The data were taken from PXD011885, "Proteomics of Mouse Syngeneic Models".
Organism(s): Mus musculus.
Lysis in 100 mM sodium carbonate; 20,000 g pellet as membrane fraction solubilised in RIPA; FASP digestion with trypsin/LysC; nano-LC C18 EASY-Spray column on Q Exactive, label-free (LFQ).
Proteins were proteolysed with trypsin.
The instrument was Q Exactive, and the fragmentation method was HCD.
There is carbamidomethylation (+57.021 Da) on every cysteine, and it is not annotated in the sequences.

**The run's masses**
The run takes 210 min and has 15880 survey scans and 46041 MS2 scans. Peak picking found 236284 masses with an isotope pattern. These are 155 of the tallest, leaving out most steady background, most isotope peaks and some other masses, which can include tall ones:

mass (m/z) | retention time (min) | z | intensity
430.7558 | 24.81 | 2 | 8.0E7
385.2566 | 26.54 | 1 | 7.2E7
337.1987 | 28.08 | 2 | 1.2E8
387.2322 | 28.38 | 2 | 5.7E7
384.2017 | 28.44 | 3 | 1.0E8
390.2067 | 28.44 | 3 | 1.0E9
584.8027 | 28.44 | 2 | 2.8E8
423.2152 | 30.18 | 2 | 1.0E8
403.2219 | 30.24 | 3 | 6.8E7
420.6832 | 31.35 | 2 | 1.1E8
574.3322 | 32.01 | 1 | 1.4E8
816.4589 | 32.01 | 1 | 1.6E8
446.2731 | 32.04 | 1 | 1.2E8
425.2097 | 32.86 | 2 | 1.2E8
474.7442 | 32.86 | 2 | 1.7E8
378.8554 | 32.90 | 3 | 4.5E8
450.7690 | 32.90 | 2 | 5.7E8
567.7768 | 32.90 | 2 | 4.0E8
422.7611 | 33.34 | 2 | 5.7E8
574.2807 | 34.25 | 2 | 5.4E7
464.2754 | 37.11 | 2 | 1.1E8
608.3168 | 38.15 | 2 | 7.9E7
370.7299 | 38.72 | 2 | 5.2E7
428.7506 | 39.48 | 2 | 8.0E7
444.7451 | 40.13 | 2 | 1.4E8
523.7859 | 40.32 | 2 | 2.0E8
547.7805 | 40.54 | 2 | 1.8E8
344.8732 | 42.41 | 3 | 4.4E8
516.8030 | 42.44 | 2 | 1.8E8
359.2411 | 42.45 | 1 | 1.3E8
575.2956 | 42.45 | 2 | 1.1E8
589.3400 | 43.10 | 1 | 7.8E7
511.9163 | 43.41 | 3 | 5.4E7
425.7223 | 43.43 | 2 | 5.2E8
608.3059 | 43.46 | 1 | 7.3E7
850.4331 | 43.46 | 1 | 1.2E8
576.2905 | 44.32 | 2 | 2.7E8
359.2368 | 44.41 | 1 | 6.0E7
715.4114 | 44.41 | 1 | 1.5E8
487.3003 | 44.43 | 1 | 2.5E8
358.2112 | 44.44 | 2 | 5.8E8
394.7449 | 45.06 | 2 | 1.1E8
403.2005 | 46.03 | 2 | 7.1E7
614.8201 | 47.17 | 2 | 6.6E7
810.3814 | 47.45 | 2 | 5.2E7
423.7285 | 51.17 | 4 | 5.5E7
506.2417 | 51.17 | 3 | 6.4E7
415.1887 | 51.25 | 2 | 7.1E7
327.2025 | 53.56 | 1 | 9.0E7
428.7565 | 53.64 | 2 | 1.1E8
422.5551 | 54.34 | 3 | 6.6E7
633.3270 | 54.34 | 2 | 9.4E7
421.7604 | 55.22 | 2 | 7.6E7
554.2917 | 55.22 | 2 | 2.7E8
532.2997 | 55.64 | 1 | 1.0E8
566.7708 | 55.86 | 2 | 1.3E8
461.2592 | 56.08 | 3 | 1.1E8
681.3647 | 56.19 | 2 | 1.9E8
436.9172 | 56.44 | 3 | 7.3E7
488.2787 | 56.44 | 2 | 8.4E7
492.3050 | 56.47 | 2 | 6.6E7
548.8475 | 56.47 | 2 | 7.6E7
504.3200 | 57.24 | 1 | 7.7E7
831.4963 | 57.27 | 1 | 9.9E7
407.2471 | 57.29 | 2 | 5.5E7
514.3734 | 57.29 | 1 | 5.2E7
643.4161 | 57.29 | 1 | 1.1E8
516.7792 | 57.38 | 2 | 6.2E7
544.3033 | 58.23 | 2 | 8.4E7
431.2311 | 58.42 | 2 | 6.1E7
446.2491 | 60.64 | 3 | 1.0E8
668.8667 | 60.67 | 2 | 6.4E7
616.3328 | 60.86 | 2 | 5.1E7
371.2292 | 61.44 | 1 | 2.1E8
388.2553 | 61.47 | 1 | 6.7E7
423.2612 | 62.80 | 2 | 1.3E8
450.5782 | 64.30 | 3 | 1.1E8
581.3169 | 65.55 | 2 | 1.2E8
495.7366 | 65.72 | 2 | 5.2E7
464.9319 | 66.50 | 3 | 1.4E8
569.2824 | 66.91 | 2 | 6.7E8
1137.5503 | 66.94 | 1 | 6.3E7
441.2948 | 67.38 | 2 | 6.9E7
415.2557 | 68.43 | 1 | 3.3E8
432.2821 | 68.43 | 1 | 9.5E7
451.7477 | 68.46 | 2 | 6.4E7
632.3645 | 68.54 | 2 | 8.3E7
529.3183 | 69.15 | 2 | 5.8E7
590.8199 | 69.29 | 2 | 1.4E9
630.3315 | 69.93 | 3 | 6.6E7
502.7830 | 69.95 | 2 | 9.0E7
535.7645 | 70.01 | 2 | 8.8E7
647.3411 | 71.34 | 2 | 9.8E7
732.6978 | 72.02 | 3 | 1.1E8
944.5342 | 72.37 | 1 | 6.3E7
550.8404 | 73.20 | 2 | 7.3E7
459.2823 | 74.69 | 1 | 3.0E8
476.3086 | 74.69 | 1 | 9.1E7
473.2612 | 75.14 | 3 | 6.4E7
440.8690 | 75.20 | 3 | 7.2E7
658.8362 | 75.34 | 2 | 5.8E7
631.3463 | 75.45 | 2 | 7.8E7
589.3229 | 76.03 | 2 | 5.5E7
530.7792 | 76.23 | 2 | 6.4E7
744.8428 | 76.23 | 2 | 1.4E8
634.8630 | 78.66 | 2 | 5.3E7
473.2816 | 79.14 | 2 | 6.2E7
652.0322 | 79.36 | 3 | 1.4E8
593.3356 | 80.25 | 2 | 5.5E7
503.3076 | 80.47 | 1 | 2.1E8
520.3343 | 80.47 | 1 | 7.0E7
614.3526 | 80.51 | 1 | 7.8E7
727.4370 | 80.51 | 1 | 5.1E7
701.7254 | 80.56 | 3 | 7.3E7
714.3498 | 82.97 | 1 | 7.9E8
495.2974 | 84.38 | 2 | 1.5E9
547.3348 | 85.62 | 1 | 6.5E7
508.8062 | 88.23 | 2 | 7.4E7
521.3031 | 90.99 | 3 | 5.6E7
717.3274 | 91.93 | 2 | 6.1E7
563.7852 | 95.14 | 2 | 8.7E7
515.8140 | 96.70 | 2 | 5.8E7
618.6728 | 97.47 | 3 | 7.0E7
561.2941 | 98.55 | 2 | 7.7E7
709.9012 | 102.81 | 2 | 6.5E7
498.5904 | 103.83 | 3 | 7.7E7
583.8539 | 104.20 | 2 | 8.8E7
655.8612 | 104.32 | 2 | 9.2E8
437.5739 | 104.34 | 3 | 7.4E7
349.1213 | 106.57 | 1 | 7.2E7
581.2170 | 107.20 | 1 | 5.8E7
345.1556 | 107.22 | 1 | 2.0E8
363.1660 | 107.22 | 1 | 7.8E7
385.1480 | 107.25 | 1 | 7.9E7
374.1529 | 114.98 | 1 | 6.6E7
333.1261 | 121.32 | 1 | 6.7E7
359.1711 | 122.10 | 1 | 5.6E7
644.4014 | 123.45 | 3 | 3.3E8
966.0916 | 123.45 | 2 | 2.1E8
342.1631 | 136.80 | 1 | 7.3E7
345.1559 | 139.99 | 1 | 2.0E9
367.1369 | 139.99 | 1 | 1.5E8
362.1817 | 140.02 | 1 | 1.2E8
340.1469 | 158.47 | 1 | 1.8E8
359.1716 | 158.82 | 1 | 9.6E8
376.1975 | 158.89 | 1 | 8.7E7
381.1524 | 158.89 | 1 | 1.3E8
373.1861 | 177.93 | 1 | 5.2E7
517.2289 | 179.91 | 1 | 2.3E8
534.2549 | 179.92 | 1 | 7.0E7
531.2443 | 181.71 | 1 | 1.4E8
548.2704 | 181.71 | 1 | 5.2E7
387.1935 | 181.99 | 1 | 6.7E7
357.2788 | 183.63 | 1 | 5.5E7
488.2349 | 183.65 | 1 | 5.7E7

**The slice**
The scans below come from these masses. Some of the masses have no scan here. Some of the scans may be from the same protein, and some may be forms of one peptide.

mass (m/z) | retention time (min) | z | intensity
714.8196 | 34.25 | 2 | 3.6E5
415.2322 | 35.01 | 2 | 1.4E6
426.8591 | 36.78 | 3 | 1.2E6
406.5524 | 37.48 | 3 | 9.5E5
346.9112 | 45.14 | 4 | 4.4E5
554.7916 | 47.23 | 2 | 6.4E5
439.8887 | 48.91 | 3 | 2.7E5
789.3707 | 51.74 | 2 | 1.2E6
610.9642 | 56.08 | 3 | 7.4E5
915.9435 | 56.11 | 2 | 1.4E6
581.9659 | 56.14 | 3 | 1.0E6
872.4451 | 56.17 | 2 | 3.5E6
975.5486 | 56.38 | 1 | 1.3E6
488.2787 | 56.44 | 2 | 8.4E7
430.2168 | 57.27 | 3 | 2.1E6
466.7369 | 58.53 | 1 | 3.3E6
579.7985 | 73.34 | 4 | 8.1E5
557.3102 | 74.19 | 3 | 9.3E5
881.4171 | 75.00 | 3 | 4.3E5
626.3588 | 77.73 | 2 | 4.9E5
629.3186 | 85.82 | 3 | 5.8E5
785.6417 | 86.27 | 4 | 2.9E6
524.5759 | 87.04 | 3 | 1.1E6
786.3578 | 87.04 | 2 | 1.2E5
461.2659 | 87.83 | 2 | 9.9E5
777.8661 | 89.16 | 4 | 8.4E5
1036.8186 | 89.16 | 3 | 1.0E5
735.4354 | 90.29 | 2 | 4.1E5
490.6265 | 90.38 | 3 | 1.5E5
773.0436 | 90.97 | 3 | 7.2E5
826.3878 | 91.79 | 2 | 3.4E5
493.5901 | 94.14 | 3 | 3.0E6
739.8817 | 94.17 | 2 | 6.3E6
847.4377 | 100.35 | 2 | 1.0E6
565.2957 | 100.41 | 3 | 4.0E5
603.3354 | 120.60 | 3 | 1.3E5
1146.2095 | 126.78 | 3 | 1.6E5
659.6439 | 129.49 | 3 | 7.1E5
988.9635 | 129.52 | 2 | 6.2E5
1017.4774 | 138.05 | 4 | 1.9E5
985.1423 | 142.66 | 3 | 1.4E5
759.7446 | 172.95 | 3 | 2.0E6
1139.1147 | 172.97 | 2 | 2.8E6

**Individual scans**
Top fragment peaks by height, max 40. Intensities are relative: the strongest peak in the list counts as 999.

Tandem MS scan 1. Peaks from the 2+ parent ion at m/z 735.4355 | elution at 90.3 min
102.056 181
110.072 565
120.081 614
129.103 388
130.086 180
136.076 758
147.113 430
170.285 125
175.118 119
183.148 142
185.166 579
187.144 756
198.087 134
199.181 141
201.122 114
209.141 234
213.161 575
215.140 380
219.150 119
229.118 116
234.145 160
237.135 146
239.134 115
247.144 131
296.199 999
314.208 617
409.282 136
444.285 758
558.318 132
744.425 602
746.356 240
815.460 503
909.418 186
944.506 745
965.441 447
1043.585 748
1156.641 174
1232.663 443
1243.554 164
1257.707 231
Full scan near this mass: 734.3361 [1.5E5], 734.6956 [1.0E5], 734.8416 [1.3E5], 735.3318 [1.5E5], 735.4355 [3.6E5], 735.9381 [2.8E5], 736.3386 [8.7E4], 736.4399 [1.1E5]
Marked peaks:
147.113: y1 +K
234.145: y2 +S
444.285: y4 +PI
744.425: y7 +SVN
815.460: y8 +A
944.506: y9 +E
1043.585: y10 +V
1257.707: y12 +TI
213.161: b2 +VL
314.208: b3 +T
129.103: y1-H2O
130.086: y1-NH3
296.199: b3-H2O
409.282: b4-H2O
185.166: a2
187.144: LT-CO internal
201.122: IS internal
215.140: LT internal
229.118: VE internal
102.056: imm. E
Proposed sequence: VLTIVEASVNPISK
Probability correct: 0.99
Could also be: n/a
From: Erbin (Erbin, Q80TH2)

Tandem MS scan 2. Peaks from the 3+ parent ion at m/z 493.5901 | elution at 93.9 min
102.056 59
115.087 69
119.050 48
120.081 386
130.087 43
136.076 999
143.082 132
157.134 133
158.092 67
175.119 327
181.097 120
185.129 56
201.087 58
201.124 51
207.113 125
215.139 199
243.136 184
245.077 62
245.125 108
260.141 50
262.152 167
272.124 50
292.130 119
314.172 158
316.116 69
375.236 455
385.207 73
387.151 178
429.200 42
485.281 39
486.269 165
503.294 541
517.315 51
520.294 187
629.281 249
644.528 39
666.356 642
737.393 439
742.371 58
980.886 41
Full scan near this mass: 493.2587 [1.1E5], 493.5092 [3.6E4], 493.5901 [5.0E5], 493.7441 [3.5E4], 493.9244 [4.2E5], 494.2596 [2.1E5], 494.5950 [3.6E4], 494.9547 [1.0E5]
Marked peaks:
175.119: y1 +R
262.152: y2 +S
375.236: y3 +L
503.294: y4 +Q
666.356: y5 +Y
737.393: y6 +A
243.136: b2 +LE
314.172: b3 +A
385.207: b4 +A
629.281: b6 +ED
742.371: b7 +I
158.092: y1-NH3
245.125: y2-NH3
485.281: y4-H2O
486.269: y4-NH3
215.139: a2
115.087: AA-CO internal
143.082: AA internal
157.134: IA-CO internal
185.129: IA internal
201.087: EA internal
201.124: LS internal
245.077: ED internal
272.124: EAA internal
292.130: YQ internal
316.116: AED internal
387.151: AAED internal
429.200: AEDI internal
102.056: imm. E
136.076: imm. Y
Proposed sequence: LEAAEDIAYQLSR
Probability correct: 0.99
Could also be: n/a
From: Prohibitin 1 (Phb1, P67778)

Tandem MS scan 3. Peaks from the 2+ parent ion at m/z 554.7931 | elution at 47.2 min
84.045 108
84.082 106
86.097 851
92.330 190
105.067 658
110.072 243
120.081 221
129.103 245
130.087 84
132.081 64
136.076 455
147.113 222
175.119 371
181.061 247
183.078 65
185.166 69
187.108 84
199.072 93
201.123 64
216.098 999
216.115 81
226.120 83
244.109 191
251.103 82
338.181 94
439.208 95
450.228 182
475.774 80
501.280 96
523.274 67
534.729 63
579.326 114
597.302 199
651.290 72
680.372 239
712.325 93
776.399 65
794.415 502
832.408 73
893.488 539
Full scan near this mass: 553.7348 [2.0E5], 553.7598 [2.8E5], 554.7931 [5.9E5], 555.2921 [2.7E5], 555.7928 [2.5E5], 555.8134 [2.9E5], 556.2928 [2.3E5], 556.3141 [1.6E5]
Marked peaks:
175.119: y1 +R
338.181: y2 +Y
579.326: y4 +LQ
680.372: y5 +T
794.415: y6 +N
893.488: y7 +V
216.098: b2 +SQ
776.399: y6-H2O
199.072: b2-NH3
84.045: imm. Q-NH3
86.097: imm. L/I
136.076: imm. Y
Proposed sequence: SQVNTLQYR
Probability correct: 0.99
Could also be: n/a
From: a variant or close relative of Ectonucleotide pyrophosphatase/phosphodiesterase family member 5 (Enpp5, Q9EQG7)

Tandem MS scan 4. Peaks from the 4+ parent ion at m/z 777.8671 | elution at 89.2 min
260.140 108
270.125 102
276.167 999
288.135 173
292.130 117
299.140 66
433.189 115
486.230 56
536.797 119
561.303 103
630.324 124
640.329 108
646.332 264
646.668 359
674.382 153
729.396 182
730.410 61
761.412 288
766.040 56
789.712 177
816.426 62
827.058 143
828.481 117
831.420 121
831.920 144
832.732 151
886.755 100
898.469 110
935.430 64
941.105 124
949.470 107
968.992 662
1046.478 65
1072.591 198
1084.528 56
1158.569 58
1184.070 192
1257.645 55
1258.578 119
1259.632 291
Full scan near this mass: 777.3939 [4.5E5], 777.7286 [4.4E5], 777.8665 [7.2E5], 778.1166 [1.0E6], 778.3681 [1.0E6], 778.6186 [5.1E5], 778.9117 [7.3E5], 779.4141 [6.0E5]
Marked peaks:
276.167: y2 +TR
561.303: y5 +GLD
674.382: y6 +L
761.412: y7 +S
898.469: y8 +H
968.992: y18²⁺
646.332: y18³⁺
766.040: y21³⁺ +EDD
1184.070: y22²⁺ +A
789.712: y22³⁺
886.755: y24³⁺ +YQ
941.105: y25³⁺ +Y
288.135: b2 +WT
270.125: b2-H2O
433.189: b3-H2O
260.140: a2
292.130: YQ internal
646.668: y18³⁺ iso1
Proposed sequence: WTYYQAEDDPGREQTGLEAHSLGLDTR
Probability correct: 0.90
Could also be: n/a
From: Lanosterol synthase (Lss, Q8BLN5)

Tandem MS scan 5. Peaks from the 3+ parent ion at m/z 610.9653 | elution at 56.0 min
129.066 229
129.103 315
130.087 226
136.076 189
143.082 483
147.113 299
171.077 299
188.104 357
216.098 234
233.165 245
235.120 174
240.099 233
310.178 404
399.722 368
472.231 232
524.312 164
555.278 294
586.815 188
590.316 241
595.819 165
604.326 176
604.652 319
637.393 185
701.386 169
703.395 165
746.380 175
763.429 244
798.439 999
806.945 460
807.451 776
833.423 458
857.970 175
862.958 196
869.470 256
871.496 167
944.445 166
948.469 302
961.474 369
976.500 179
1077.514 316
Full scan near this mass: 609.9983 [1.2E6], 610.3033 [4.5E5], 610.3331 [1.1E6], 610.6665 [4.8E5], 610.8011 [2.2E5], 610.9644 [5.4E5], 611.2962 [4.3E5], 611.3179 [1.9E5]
Marked peaks:
147.113: y1 +K
701.386: y6
798.439: y7 +P
399.722: y7²⁺
869.470: y8 +A
129.103: y1-H2O
130.087: y1-NH3
240.099: b2-H2O
555.278: PTVQE internal
Proposed sequence: EQESSSGGSLAPTVQEPK
Probability correct: 0.60
Could also be: another sequence or form 0.40
From: Protein disulfide-isomerase TMX3 (Tmx3, Q8BXZ1), if the peptide is right

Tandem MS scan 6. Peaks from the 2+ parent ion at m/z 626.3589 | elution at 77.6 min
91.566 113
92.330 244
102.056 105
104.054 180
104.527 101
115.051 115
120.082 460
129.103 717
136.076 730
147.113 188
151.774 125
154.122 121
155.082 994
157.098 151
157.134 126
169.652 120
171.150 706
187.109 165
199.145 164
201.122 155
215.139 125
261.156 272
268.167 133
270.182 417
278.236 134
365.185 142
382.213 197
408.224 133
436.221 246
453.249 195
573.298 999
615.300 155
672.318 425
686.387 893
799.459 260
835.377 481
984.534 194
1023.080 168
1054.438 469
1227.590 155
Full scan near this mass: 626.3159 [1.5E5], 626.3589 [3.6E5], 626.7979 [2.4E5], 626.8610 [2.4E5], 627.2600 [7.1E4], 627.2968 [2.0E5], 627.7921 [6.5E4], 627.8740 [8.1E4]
Marked peaks:
147.113: y1 +K
261.156: y3 +GG
573.298: y7
686.387: y8 +L
799.459: y9 +I
984.534: y11 +NA
155.082: b2 +PG
268.167: b3 +L
382.213: b4 +N
453.249: b5 +A
129.103: y1-H2O
187.109: y2-NH3
365.185: b4-NH3
436.221: b5-NH3
115.051: GG internal
Proposed sequence: PGLNAILGPTGGGK
Probability correct: 0.99
Could also be: n/a
From: Broad substrate specificity ATP-binding cassette transporter ABCG2 (Abcg2, Q7TMS5)

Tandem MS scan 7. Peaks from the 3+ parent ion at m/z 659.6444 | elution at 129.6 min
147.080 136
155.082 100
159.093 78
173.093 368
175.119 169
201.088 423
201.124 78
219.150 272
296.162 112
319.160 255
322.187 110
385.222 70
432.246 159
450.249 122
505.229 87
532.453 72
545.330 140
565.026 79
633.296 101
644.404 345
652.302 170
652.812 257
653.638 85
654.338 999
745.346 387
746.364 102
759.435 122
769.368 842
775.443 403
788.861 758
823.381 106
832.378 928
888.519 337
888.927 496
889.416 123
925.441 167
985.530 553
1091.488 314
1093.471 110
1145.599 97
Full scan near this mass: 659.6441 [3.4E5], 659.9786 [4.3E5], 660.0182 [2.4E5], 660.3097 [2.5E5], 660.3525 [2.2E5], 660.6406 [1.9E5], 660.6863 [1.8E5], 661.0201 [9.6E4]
Marked peaks:
175.119: y1 +R
322.187: y2 +F
450.249: y3 +Q
654.338: y5 +GF
769.368: y6 +D
652.302: y11²⁺
745.346: y12²⁺ +W
788.861: y13²⁺ +S
832.378: y14²⁺ +S
888.927: y15²⁺ +L
201.088: b2 +EA
319.160: y5-NH3²⁺
823.381: y14-H2O²⁺
296.162: b3-H2O
1091.488: b10-H2O
173.093: a2
653.638: precursor-H2O³⁺
201.124: LS internal
159.093: imm. W
Proposed sequence: EALSSWLQDGVDGFQFR + a sodium ion in place of a proton (+21.982 Da) (site open)
Probability correct: 0.90
Could also be: n/a
From: Amino acid transporter heavy chain SLC3A2 (Slc3a2, P10852)

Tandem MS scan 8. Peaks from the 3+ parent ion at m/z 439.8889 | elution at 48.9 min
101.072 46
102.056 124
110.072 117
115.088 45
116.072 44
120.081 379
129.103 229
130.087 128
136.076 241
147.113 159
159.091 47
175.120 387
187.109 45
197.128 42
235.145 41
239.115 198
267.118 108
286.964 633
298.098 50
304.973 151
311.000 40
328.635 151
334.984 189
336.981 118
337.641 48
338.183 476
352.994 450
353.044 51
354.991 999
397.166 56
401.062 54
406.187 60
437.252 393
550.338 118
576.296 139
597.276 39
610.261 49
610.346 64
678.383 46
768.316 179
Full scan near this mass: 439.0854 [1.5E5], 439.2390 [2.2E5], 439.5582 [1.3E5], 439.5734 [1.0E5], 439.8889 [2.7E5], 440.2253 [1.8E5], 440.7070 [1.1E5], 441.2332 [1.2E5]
Marked peaks:
175.120: y1 +R
437.252: y3 +VY
550.338: y4 +I
239.115: b2 +TH
338.183: b3 +V
768.316: b7
102.056: imm. E
110.072: imm. H
136.076: imm. Y
Proposed sequence: THVEEGDIVYR
Probability correct: 0.99
Could also be: n/a
From: Volume-regulated anion channel subunit LRRC8A (Lrrc8a, Q80WG5)

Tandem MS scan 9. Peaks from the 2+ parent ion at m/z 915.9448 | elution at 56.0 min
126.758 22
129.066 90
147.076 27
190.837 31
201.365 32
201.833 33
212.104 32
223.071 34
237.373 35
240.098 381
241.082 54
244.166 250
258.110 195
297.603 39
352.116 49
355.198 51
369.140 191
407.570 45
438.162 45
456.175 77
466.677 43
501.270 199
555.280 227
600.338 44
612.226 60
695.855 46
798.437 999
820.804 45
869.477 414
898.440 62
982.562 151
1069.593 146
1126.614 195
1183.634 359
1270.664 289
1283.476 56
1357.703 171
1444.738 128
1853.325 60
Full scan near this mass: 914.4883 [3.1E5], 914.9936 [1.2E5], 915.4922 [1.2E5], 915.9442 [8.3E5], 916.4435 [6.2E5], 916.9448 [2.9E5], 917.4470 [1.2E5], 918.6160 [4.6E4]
Marked peaks:
244.166: y2 +PK
501.270: y4 +QE
600.338: y5 +V
798.437: y7 +PT
869.477: y8 +A
982.562: y9 +L
1069.593: y10 +S
1126.614: y11 +G
1183.634: y12 +G
1270.664: y13 +S
1357.703: y14 +S
1444.738: y15 +S
258.110: b2 +EQ
355.198: y3-H2O
240.098: b2-H2O
241.082: b2-NH3
369.140: b3-H2O
456.175: b4-H2O
555.280: PTVQE internal
Proposed sequence: EQESSSGGSLAPTVQEPK
Probability correct: 0.99
Could also be: n/a
From: Protein disulfide-isomerase TMX3 (Tmx3, Q8BXZ1)

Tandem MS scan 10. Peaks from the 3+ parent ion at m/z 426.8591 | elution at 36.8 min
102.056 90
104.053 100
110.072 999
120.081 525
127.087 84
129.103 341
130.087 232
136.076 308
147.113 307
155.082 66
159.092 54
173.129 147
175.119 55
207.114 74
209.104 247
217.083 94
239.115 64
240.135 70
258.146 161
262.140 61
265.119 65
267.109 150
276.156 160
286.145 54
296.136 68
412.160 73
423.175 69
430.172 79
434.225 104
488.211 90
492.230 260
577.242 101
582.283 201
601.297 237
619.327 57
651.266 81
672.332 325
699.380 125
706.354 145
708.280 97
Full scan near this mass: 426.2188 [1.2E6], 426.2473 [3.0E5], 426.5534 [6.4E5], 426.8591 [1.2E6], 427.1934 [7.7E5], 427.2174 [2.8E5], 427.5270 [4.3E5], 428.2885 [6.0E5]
Marked peaks:
147.113: y1 +K
262.140: y2 +D
434.225: y4 +AT
286.145: y5²⁺ +H
267.109: b2 +HE
430.172: b3 +Y
577.242: b4 +F
708.280: b5 +M
423.175: b6²⁺ +H
129.103: y1-H2O
130.087: y1-NH3
209.104: y4-NH3²⁺
412.160: b3-H2O
239.115: a2
217.083: TD internal
102.056: imm. E
104.053: imm. M
110.072: imm. H
120.081: imm. F
136.076: imm. Y
Proposed sequence: HEYFMHATDK
Probability correct: 0.99
Could also be: n/a
From: Dystroglycan 1 (Dag1, Q62165)

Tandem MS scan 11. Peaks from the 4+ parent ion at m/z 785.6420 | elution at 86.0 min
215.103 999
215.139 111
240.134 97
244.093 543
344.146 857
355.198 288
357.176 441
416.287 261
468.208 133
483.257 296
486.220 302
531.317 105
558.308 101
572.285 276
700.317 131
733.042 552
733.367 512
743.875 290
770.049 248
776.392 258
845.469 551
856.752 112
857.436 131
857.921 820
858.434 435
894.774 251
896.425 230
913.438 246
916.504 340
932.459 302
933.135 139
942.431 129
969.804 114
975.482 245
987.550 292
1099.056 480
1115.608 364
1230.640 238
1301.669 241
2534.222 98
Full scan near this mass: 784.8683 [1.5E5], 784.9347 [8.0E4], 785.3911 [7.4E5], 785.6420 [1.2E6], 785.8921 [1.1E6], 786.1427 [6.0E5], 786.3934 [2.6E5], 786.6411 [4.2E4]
Marked peaks:
416.287: y4
531.317: y5 +N(+0.98)
845.469: y8 +GEK
916.504: y9 +A
987.550: y10 +A
1115.608: y12 +GA
558.308: y12²⁺
1230.640: y13 +D
1301.669: y14 +A
743.875: y16²⁺ +NA
857.921: y18²⁺ +PM
572.285: y18³⁺
1099.056: y22²⁺
733.042: y22³⁺
856.752: y25³⁺ +ELE
894.774: y26³⁺ +N
932.459: y27³⁺ +L
975.482: y28³⁺ +E
215.103: b2 +DV
344.146: b3 +E
700.317: b6 +LNE
942.431: b8 +LE
913.438: y19-NH3²⁺
244.093: NE internal
355.198: PEK internal
357.176: ELN internal
483.257: PEKQ internal
486.220: ELNE internal
Proposed sequence: DVELNELEPEKQPMNAADGAAAGEKN(+0.98)GLVK picked at isotope +1
Probability correct: 0.90
Could also be: n/a
From: Amino acid transporter heavy chain SLC3A2 (Slc3a2, P10852)

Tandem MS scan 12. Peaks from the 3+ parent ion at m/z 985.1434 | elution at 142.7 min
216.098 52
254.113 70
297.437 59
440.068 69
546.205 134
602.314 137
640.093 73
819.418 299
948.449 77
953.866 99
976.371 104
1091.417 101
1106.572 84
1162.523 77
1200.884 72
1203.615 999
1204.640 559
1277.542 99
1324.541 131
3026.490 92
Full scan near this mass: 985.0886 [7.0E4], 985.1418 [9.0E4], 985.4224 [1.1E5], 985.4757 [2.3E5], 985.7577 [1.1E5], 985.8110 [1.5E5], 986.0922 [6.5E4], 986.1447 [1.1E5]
Marked peaks:
819.418: y7
1106.572: y10 +SSI
1203.615: y11 +P
602.314: y11²⁺
1324.541: b11
216.098: TN internal
Proposed sequence: SIEELDCSFNEIEALPSSIGQLTNMR
Probability correct: 0.60
Could also be: another sequence or form 0.40
From: Erbin (Erbin, Q80TH2), if the peptide is right

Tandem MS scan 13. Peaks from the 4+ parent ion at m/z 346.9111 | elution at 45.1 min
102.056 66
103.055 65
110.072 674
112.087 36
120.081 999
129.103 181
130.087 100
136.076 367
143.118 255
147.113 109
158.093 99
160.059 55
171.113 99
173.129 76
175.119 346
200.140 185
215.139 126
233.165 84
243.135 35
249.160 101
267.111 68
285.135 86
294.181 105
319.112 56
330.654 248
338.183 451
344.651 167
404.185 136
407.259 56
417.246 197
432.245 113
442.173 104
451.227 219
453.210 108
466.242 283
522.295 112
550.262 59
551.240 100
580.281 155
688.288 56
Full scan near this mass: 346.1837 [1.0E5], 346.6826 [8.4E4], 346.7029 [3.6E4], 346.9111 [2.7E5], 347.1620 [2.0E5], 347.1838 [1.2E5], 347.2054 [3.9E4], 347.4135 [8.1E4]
Marked peaks:
175.119: y1 +R
338.183: y2 +Y
453.210: y3 +D
550.262: y4 +P
285.135: b2 +HF
551.240: b4 +HE
344.651: b5²⁺ +H
158.093: y1-NH3
404.185: b3-H2O
267.111: HE internal
102.056: imm. E
110.072: imm. H
112.087: imm. R-NH3
120.081: imm. F
136.076: imm. Y
Proposed sequence: HFHEHFPDYR
Probability correct: 0.99
Could also be: n/a
From: Lanosterol synthase (Lss, Q8BLN5)

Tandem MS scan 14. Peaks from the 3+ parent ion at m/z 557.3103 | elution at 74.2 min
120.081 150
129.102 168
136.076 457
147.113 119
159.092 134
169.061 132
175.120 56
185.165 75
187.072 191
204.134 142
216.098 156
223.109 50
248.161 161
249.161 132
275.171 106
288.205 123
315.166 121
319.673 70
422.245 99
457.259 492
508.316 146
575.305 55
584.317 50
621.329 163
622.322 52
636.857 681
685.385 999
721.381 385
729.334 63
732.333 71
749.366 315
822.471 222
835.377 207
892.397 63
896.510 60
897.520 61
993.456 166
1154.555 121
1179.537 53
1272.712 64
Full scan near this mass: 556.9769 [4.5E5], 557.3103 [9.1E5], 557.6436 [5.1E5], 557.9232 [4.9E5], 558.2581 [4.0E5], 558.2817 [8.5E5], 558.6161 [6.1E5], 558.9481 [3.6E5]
Marked peaks:
147.113: y1 +K
248.161: y2 +T
508.316: y4 +FI
822.471: y7 +TNV
749.366: b7
129.102: y1-H2O
120.081: imm. F
Proposed sequence: NGVHVNQVTNVFITK
Probability correct: 0.90
Could also be: EGIPPDQQRLIFAGK picked at isotope +1 0.05
From: Ectonucleotide pyrophosphatase/phosphodiesterase family member 5 (Enpp5, Q9EQG7)

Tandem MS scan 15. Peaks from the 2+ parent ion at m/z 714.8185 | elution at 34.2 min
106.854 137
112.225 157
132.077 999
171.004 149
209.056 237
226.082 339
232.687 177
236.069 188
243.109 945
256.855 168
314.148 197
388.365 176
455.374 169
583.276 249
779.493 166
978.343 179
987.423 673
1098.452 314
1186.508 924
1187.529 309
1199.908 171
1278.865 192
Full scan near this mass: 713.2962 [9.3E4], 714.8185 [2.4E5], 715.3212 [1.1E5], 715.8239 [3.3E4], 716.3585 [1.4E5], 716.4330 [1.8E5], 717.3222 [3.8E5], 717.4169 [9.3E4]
Marked peaks:
583.276: y5
987.423: y9
1186.508: y11 +AQ
243.109: b2 +NQ
314.148: b3 +A
1098.452: y10-NH3
226.082: b2-NH3
Proposed sequence: NQAQTSSESSFDK
Probability correct: 0.90
Could also be: n/a
From: ATPase family AAA domain-containing protein 2 (Atad2, G3X963)

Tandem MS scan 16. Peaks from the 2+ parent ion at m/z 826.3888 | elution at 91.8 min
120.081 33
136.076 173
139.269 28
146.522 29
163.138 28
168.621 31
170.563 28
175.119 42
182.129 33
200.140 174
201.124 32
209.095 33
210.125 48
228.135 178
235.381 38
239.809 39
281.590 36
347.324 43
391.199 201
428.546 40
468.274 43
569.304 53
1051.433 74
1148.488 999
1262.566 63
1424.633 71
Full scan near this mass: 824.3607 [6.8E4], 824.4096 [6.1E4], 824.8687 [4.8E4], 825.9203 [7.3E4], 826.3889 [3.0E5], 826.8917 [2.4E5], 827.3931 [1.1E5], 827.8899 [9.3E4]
Marked peaks:
175.119: y1 +R
1051.433: y8
1148.488: y9 +P
1424.633: y11 +YL
228.135: b2 +QV
391.199: b3 +Y
210.125: b2-H2O
200.140: a2
136.076: imm. Y
Proposed sequence: QVYLPMSYCYATR
Probability correct: 0.90
Could also be: n/a
From: Lanosterol synthase (Lss, Q8BLN5)

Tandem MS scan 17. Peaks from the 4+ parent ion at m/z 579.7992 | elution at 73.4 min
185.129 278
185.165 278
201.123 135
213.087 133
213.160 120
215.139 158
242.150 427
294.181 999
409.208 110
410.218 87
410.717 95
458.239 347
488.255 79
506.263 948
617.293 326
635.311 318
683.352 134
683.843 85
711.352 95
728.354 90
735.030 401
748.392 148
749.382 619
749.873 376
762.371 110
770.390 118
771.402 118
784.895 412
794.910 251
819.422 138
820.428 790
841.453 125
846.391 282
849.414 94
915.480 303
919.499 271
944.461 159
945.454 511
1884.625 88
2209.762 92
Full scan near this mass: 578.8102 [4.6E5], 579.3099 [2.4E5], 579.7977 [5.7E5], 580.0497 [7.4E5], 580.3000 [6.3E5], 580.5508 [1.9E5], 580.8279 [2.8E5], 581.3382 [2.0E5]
Marked peaks:
294.181: y2 +FK
409.208: y3 +D
506.263: y4 +P
635.311: y5 +E
748.392: y6 +L
819.422: y7 +A
410.218: y7²⁺
794.910: y14²⁺
711.352: y19³⁺
735.030: y20³⁺ +A
185.129: b2 +IA
728.354: b7
749.382: b14²⁺
784.895: b15²⁺ +A
841.453: b16²⁺ +L
488.255: y4-H2O
617.293: y5-H2O
458.239: y8-H2O²⁺
683.352: b13-H2O²⁺
683.843: b13-NH3²⁺
213.087: PD internal
Proposed sequence: IADENGKPRPAFSNALEPDFK
Probability correct: 0.90
Could also be: n/a
From: Dystroglycan 1 (Dag1, Q62165)

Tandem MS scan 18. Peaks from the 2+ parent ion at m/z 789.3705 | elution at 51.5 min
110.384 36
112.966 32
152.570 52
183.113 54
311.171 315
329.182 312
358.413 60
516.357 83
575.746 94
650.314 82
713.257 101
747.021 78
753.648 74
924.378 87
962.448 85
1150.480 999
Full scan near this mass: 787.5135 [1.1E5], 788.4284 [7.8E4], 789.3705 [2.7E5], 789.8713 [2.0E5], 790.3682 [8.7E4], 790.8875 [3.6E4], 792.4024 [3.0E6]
Marked peaks:
650.314: y5
924.378: y7 +NC
1150.480: y9 +PE
575.746: y9²⁺
329.182: b3 +LSQ
183.113: b2-H2O
311.171: b3-H2O
713.257: PENCPD internal
Proposed sequence: LSQVPENCPDYQK
Probability correct: 0.90
Could also be: n/a
From: Lanosterol synthase (Lss, Q8BLN5)

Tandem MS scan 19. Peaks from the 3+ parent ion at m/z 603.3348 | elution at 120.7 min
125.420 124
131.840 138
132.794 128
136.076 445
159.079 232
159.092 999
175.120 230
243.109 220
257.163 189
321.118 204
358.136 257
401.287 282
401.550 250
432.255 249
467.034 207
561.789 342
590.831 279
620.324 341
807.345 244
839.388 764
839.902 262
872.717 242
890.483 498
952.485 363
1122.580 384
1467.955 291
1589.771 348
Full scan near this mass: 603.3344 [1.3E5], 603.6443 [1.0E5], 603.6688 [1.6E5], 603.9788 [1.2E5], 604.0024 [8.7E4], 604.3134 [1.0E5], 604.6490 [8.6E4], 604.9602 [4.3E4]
Marked peaks:
175.120: y1 +R
432.255: y3 +KE
839.388: y6 +YED
952.485: y7 +L
1122.580: y9 +GI
561.789: y9²⁺
159.079: b2 +TG
136.076: imm. Y
Proposed sequence: TGLSTLLGILYEDKER
Probability correct: 0.90
Could also be: n/a
From: Protein unc-93 homolog B1 (Unc93b1, Q8VCW4)

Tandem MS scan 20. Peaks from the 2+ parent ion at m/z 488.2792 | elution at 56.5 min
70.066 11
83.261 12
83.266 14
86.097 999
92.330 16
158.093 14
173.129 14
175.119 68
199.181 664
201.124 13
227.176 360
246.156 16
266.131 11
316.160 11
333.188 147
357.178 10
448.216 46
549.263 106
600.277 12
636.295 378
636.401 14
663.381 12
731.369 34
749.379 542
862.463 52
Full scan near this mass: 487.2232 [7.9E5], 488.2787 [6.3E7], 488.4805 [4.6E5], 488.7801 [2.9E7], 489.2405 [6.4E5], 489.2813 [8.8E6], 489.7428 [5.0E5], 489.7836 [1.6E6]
Marked peaks:
175.119: y1 +R
246.156: y2 +A
333.188: y3 +S
448.216: y4 +D
549.263: y5 +T
636.295: y6 +S
749.379: y7 +L
862.463: y8 +L
227.176: b2 +LL
158.093: y1-NH3
316.160: y3-NH3
266.131: y5-H2O²⁺
731.369: y7-H2O
199.181: a2
173.129: LS-CO internal
201.124: LS internal
86.097: imm. L/I
Proposed sequence: LLLSTDSAR
Probability correct: 0.99
Could also be: n/a
From: Amino acid transporter heavy chain SLC3A2 (Slc3a2, P10852)

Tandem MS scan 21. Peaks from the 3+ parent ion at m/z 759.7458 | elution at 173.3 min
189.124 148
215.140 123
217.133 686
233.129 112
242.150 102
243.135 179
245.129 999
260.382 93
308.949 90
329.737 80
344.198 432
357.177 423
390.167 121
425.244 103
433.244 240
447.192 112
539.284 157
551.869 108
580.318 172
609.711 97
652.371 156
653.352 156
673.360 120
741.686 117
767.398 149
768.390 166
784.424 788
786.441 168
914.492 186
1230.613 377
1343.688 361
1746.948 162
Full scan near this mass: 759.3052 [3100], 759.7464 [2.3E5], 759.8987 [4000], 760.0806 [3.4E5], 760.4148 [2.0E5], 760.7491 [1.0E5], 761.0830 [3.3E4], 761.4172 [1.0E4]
Marked peaks:
189.124: y2 +VA
433.244: y4 +PF
580.318: y5 +F
243.135: b2 +LE
357.177: b3 +N
784.424: b7
1230.613: b11
1343.688: b12 +L
539.284: b5-H2O
652.371: b6-H2O
653.352: b6-NH3
767.398: b7-NH3
215.140: a2
217.133: FP-CO internal
242.150: LQ internal
245.129: FP internal
344.198: PFV internal
390.167: PYE internal
447.192: PYEG internal
673.360: PYEGLL internal
Proposed sequence: LENLSLNPYEGLLLQFPFVA
Probability correct: 0.90
Could also be: n/a
From: Amino acid transporter heavy chain SLC3A2 (Slc3a2, P10852)

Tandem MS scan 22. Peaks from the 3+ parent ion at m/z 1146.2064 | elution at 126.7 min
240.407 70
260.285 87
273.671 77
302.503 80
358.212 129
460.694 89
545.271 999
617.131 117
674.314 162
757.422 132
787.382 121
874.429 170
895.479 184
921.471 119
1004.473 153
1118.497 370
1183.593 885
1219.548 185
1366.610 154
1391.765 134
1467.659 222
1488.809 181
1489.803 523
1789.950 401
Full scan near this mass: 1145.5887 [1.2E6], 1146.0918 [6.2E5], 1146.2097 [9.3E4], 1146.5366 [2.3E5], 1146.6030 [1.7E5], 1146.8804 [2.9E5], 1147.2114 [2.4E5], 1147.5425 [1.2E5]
Marked peaks:
545.271: y5
674.314: y6 +E
787.382: y7 +L
874.429: y8 +S
1118.497: y10 +DE
1219.548: y11 +T
1366.610: y12 +F
1467.659: y13 +T
1183.593: b10
Proposed sequence: DRIELLQDAEPLDFNAETFTDESLEPESGR
Probability correct: 0.90
Could also be: n/a
From: G-protein coupled receptor-associated protein LMBRD2 (Lmbrd2, Q8C561)

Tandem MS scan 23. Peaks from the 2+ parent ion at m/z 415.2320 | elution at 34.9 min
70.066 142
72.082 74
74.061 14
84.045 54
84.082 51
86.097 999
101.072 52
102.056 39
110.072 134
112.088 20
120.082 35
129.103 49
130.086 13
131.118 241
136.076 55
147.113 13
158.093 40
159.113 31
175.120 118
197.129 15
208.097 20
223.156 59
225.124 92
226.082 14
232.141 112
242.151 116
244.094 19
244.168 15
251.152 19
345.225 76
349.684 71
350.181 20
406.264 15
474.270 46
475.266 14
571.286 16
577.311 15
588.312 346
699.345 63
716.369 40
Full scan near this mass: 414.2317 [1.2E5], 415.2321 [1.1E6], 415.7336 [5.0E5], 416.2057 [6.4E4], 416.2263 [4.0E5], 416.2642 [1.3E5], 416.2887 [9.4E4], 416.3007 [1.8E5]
Marked peaks:
175.120: y1 +R
232.141: y2 +G
345.225: y3 +L
474.270: y4 +E
588.312: y5 +N
716.369: y6 +Q
242.151: b2 +LQ
158.093: y1-NH3
571.286: y5-NH3
699.345: y6-NH3
349.684: y6-H2O²⁺
225.124: b2-NH3
226.082: NE-H2O internal
244.094: NE internal
84.045: imm. E-H2O
86.097: imm. L/I
101.072: imm. Q
102.056: imm. E
112.088: imm. R-NH3
Proposed sequence: LQNELGR
Probability correct: 0.99
Could also be: n/a
From: Lanosterol synthase (Lss, Q8BLN5)

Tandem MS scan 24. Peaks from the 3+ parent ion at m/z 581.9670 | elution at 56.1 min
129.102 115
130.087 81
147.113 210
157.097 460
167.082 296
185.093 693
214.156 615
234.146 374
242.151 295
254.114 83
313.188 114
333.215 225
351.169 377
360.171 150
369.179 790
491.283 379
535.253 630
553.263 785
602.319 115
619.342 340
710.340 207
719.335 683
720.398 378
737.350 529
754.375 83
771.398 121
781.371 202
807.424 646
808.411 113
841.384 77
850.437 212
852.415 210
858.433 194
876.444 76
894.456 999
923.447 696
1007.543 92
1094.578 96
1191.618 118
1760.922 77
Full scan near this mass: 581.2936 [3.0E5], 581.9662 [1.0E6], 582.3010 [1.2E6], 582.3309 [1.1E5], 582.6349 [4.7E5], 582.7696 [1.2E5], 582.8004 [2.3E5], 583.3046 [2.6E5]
Marked peaks:
147.113: y1 +K
234.146: y2 +S
333.215: y3 +V
491.283: y5 +SA
619.342: y6 +Q
720.398: y7 +T
807.424: y8 +S
894.456: y9 +S
1007.543: y10 +L
1094.578: y11 +S
1191.618: y12 +P
185.093: b2 +PS
369.179: b4 +PS
553.263: b6 +PS
737.350: b8 +PS
850.437: b9 +L
129.102: y1-H2O
130.087: y1-NH3
602.319: y6-NH3
876.444: y9-H2O
771.398: y16-H2O²⁺
167.082: b2-H2O
351.169: b4-H2O
535.253: b6-H2O
719.335: b8-H2O
157.097: a2
Proposed sequence: PSPSPSPSLSSTQSAVSK
Probability correct: 0.99
Could also be: n/a
From: NADH dehydrogenase [ubiquinone] iron-sulfur protein 7, mitochondrial (Ndufs7, Q9DC70)

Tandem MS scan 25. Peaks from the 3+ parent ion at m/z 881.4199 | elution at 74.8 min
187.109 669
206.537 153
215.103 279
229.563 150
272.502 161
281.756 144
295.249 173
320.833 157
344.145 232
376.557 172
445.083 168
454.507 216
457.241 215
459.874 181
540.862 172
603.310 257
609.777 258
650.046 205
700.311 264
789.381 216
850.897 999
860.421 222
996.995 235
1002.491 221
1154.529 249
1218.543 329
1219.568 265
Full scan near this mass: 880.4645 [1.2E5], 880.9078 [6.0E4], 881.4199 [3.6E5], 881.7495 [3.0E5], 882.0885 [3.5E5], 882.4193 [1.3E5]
Marked peaks:
603.310: y7
789.381: y9 +AD
860.421: y10 +A
1218.543: y13 +PM(+15.99)N
609.777: y13²⁺
850.897: y17²⁺
215.103: b2 +DV
344.145: b3 +E
700.311: b6 +LNE
457.241: y5-H2O
187.109: a2
Proposed sequence: DVELNELEPEKQPM(+15.99)NAADGAAAGEK
Probability correct: 0.90
Could also be: n/a
From: Amino acid transporter heavy chain SLC3A2 (Slc3a2, P10852)

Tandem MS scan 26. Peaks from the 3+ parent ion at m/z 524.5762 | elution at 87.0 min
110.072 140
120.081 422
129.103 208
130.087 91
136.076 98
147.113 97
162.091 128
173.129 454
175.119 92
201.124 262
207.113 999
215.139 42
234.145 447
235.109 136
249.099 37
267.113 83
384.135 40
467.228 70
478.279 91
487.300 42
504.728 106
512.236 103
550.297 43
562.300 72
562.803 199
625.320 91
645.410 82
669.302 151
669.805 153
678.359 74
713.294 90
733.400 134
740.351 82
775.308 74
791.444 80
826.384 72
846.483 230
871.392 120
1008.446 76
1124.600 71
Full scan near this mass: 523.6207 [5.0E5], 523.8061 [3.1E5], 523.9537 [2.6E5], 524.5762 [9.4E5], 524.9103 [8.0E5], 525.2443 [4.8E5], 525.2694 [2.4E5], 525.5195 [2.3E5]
Marked peaks:
147.113: y1 +K
234.145: y2 +S
512.236: y4 +YD
625.320: y5 +I
740.351: y6 +D
871.392: y7 +M
1008.446: y8 +H
504.728: y8²⁺
669.302: y11²⁺ +SLE
235.109: b2 +SF
129.103: y1-H2O
130.087: y1-NH3
207.113: a2
173.129: SL-CO internal
201.124: SL internal
384.135: HMD internal
467.228: SLEH internal
110.072: imm. H
120.081: imm. F
136.076: imm. Y
669.805: y11²⁺ iso1
Proposed sequence: SFSLEHMDIYDSK
Probability correct: 0.99
Could also be: n/a
From: Ectonucleotide pyrophosphatase/phosphodiesterase family member 5 (Enpp5, Q9EQG7)

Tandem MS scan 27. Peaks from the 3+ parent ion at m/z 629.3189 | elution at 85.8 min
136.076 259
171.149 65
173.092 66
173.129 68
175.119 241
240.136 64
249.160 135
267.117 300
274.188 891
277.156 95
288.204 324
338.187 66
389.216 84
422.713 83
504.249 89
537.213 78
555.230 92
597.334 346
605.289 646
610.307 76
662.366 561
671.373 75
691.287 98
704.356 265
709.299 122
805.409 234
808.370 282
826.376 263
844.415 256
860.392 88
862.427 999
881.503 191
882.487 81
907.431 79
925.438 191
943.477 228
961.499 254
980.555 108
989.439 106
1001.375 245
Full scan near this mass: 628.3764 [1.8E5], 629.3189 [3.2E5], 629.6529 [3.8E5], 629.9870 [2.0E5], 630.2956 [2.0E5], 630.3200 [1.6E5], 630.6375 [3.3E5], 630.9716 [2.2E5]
Marked peaks: -
Proposed sequence: no peptide assigned

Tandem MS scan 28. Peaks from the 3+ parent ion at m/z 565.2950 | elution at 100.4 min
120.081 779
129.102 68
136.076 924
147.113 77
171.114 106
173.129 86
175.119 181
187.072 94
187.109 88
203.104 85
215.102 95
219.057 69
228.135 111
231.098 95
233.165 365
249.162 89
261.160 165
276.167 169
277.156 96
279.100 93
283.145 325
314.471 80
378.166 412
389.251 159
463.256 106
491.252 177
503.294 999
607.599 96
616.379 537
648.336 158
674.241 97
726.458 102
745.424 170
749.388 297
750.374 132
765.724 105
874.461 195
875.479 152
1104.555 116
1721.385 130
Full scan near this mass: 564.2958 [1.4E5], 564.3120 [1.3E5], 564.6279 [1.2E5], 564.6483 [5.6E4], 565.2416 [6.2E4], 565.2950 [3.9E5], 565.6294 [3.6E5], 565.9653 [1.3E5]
Marked peaks:
175.119: y1 +R
276.167: y2 +T
389.251: y3 +L
503.294: y4 +N
616.379: y5 +I
745.424: y6 +E
874.461: y7 +E
1104.555: y9 +TE
215.102: b2 +VD
378.166: b3 +Y
491.252: b4 +L
187.109: a2
463.256: a4
203.104: TE-CO internal
228.135: IN internal
231.098: TE internal
249.162: YL-CO internal
277.156: YL internal
279.100: DY internal
136.076: imm. Y
Proposed sequence: VDYLVTEEEINLTR
Probability correct: 0.99
Could also be: n/a
From: Synaptojanin-2-binding protein (Synj2bp, Q9D6K5)

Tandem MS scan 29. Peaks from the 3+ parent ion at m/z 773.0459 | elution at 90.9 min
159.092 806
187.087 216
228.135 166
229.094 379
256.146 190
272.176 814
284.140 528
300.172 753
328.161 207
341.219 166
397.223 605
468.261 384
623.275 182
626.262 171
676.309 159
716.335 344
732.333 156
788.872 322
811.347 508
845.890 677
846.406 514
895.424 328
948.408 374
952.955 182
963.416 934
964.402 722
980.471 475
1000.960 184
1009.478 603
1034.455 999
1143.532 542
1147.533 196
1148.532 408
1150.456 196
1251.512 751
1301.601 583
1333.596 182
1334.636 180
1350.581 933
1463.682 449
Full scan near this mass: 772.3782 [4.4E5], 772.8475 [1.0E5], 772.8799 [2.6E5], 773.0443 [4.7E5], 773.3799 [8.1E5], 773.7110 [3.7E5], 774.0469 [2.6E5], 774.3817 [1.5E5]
Marked peaks:
623.275: y5
811.347: y7 +GM
948.408: y8 +H
1150.456: y10 +SD
1251.512: y11 +T
626.262: y11²⁺
1350.581: y12 +V
1463.682: y13 +I
732.333: y13²⁺
788.872: y14²⁺ +L
845.890: y15²⁺ +N
895.424: y16²⁺ +V
1009.478: y18²⁺ +NN
300.172: b2 +LW
1000.960: y18-NH3²⁺
272.176: a2
228.135: NL internal
229.094: NN internal
328.161: NNV internal
341.219: NLI internal
159.092: imm. W
Proposed sequence: LWNNVNLIVTSDHGMTQCSK
Probability correct: 0.99
Could also be: n/a
From: Ectonucleotide pyrophosphatase/phosphodiesterase family member 5 (Enpp5, Q9EQG7)

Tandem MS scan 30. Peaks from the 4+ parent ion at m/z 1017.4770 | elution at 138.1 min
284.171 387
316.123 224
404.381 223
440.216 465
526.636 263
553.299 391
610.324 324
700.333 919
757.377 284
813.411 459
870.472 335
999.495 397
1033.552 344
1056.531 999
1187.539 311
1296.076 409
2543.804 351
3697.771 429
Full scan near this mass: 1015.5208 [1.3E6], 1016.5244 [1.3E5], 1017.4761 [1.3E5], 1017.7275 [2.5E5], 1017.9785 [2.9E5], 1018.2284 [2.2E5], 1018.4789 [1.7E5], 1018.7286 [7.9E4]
Marked peaks:
284.171: y2 +HK
700.333: y6
813.411: y7 +I
999.495: y9 +SV
1056.531: y10 +G
440.216: b4
553.299: b5 +L
610.324: b6 +G
757.377: b7 +F
870.472: b8 +L
1033.552: b9 +Y
Proposed sequence: DPINLGFLYWEEPDDTGHDVGPDSPLMGSVISDVDHK
Probability correct: 0.90
Could also be: n/a
From: Ectonucleotide pyrophosphatase/phosphodiesterase family member 5 (Enpp5, Q9EQG7)

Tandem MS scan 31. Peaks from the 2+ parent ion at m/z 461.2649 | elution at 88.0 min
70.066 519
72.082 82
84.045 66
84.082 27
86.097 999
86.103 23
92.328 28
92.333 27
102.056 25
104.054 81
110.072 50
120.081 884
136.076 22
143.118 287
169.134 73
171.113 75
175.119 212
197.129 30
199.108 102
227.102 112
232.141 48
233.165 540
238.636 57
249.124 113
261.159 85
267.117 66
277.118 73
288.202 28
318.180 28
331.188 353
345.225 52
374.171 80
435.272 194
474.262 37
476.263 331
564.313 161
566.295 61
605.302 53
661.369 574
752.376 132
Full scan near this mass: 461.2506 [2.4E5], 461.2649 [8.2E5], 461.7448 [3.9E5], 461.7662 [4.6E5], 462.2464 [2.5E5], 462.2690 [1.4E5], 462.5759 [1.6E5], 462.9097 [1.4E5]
Marked peaks:
175.119: y1 +R
288.202: y2 +I
435.272: y3 +F
564.313: y4 +E
661.369: y5 +P
331.188: y5²⁺
261.159: b2 +FI
233.165: a2
199.108: PE-CO internal
227.102: PE internal
249.124: EF-CO internal
277.118: EF internal
374.171: PEF internal
70.066: imm. P
84.045: imm. E-H2O
86.097: imm. L/I
102.056: imm. E
120.081: imm. F
Proposed sequence: FIPEFIR
Probability correct: 0.85
Could also be: another sequence or form 0.15
From: Dolichol-phosphate mannosyltransferase subunit 1 (Dpm1, O70152)

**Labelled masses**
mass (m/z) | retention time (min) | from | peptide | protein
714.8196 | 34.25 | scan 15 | NQAQTSSESSFDK | Atad2
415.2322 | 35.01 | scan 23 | LQNELGR | Lss
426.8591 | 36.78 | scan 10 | HEYFMHATDK | Dag1
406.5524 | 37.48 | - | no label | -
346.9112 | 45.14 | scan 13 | HFHEHFPDYR | Lss
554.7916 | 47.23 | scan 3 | SQVNTLQYR | a variant or close relative of Enpp5
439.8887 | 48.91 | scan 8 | THVEEGDIVYR | Lrrc8a
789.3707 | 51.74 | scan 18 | LSQVPENCPDYQK | Lss
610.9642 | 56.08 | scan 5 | EQESSSGGSLAPTVQEPK (uncertain) | Tmx3, if the peptide is right
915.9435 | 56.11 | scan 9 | EQESSSGGSLAPTVQEPK | Tmx3
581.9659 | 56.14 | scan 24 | PSPSPSPSLSSTQSAVSK | Ndufs7
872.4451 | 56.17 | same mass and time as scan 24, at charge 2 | PSPSPSPSLSSTQSAVSK | Ndufs7
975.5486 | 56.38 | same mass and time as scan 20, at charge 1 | LLLSTDSAR | Slc3a2
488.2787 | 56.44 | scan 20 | LLLSTDSAR | Slc3a2
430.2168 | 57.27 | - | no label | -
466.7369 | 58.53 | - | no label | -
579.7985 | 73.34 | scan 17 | IADENGKPRPAFSNALEPDFK | Dag1
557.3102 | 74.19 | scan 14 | NGVHVNQVTNVFITK | Enpp5
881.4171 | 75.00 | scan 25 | DVELNELEPEKQPM(+15.99)NAADGAAAGEK | Slc3a2
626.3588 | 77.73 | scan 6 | PGLNAILGPTGGGK | Abcg2
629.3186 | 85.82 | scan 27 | no label | -
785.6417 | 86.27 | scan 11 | DVELNELEPEKQPMNAADGAAAGEKN(+0.98)GLVK picked at isotope +1 | Slc3a2
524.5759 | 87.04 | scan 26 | SFSLEHMDIYDSK | Enpp5
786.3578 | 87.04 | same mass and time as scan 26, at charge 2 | SFSLEHMDIYDSK | Enpp5
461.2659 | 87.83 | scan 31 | FIPEFIR | Dpm1
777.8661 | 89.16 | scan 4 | WTYYQAEDDPGREQTGLEAHSLGLDTR | Lss
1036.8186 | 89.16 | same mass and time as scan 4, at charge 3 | WTYYQAEDDPGREQTGLEAHSLGLDTR | Lss
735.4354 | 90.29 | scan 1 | VLTIVEASVNPISK | Erbin
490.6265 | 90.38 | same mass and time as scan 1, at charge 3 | VLTIVEASVNPISK | Erbin
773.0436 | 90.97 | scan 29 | LWNNVNLIVTSDHGMTQCSK | Enpp5
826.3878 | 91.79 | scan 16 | QVYLPMSYCYATR | Lss
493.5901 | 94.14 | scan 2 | LEAAEDIAYQLSR | Phb1
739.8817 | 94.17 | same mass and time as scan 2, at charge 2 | LEAAEDIAYQLSR | Phb1
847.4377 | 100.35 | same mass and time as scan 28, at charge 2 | VDYLVTEEEINLTR | Synj2bp
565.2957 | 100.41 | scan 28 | VDYLVTEEEINLTR | Synj2bp
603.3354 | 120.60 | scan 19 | TGLSTLLGILYEDKER | Unc93b1
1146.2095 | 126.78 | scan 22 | DRIELLQDAEPLDFNAETFTDESLEPESGR | Lmbrd2
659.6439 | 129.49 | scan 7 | EALSSWLQDGVDGFQFR, carrying a sodium ion in place of a proton (+21.982 Da) at an undetermined site | Slc3a2
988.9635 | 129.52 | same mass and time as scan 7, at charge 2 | EALSSWLQDGVDGFQFR + a sodium ion in place of a proton (+21.982 Da) (site open) | Slc3a2
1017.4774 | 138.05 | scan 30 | DPINLGFLYWEEPDDTGHDVGPDSPLMGSVISDVDHK | Enpp5
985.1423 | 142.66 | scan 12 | SIEELDCSFNEIEALPSSIGQLTNMR (uncertain) | Erbin, if the peptide is right
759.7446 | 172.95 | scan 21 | LENLSLNPYEGLLLQFPFVA | Slc3a2
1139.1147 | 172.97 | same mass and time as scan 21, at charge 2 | LENLSLNPYEGLLLQFPFVA | Slc3a2

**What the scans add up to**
- Scans 3, 14, 26, 29 and 30: 5 peptides of Ectonucleotide pyrophosphatase/phosphodiesterase family member 5 (Enpp5, Q9EQG7) or of its close relatives.
- Scans 4, 13, 16, 18 and 23: 5 peptides of Lanosterol synthase (Lss, Q8BLN5). These scans cover residues 27-33, 36-62, 236-248, 421-433 and 544-553 of its 733 residues.
- Scans 7, 11, 20, 21 and 25: 5 peptides of Amino acid transporter heavy chain SLC3A2 (Slc3a2, P10852). These scans cover residues 11-40, 226-242, 488-496 and 507-526 of its 526 residues.
- Scans 10 and 17: 2 peptides of Dystroglycan 1 (Dag1, Q62165). These scans cover residues 571-580 and 679-699 of its 893 residues.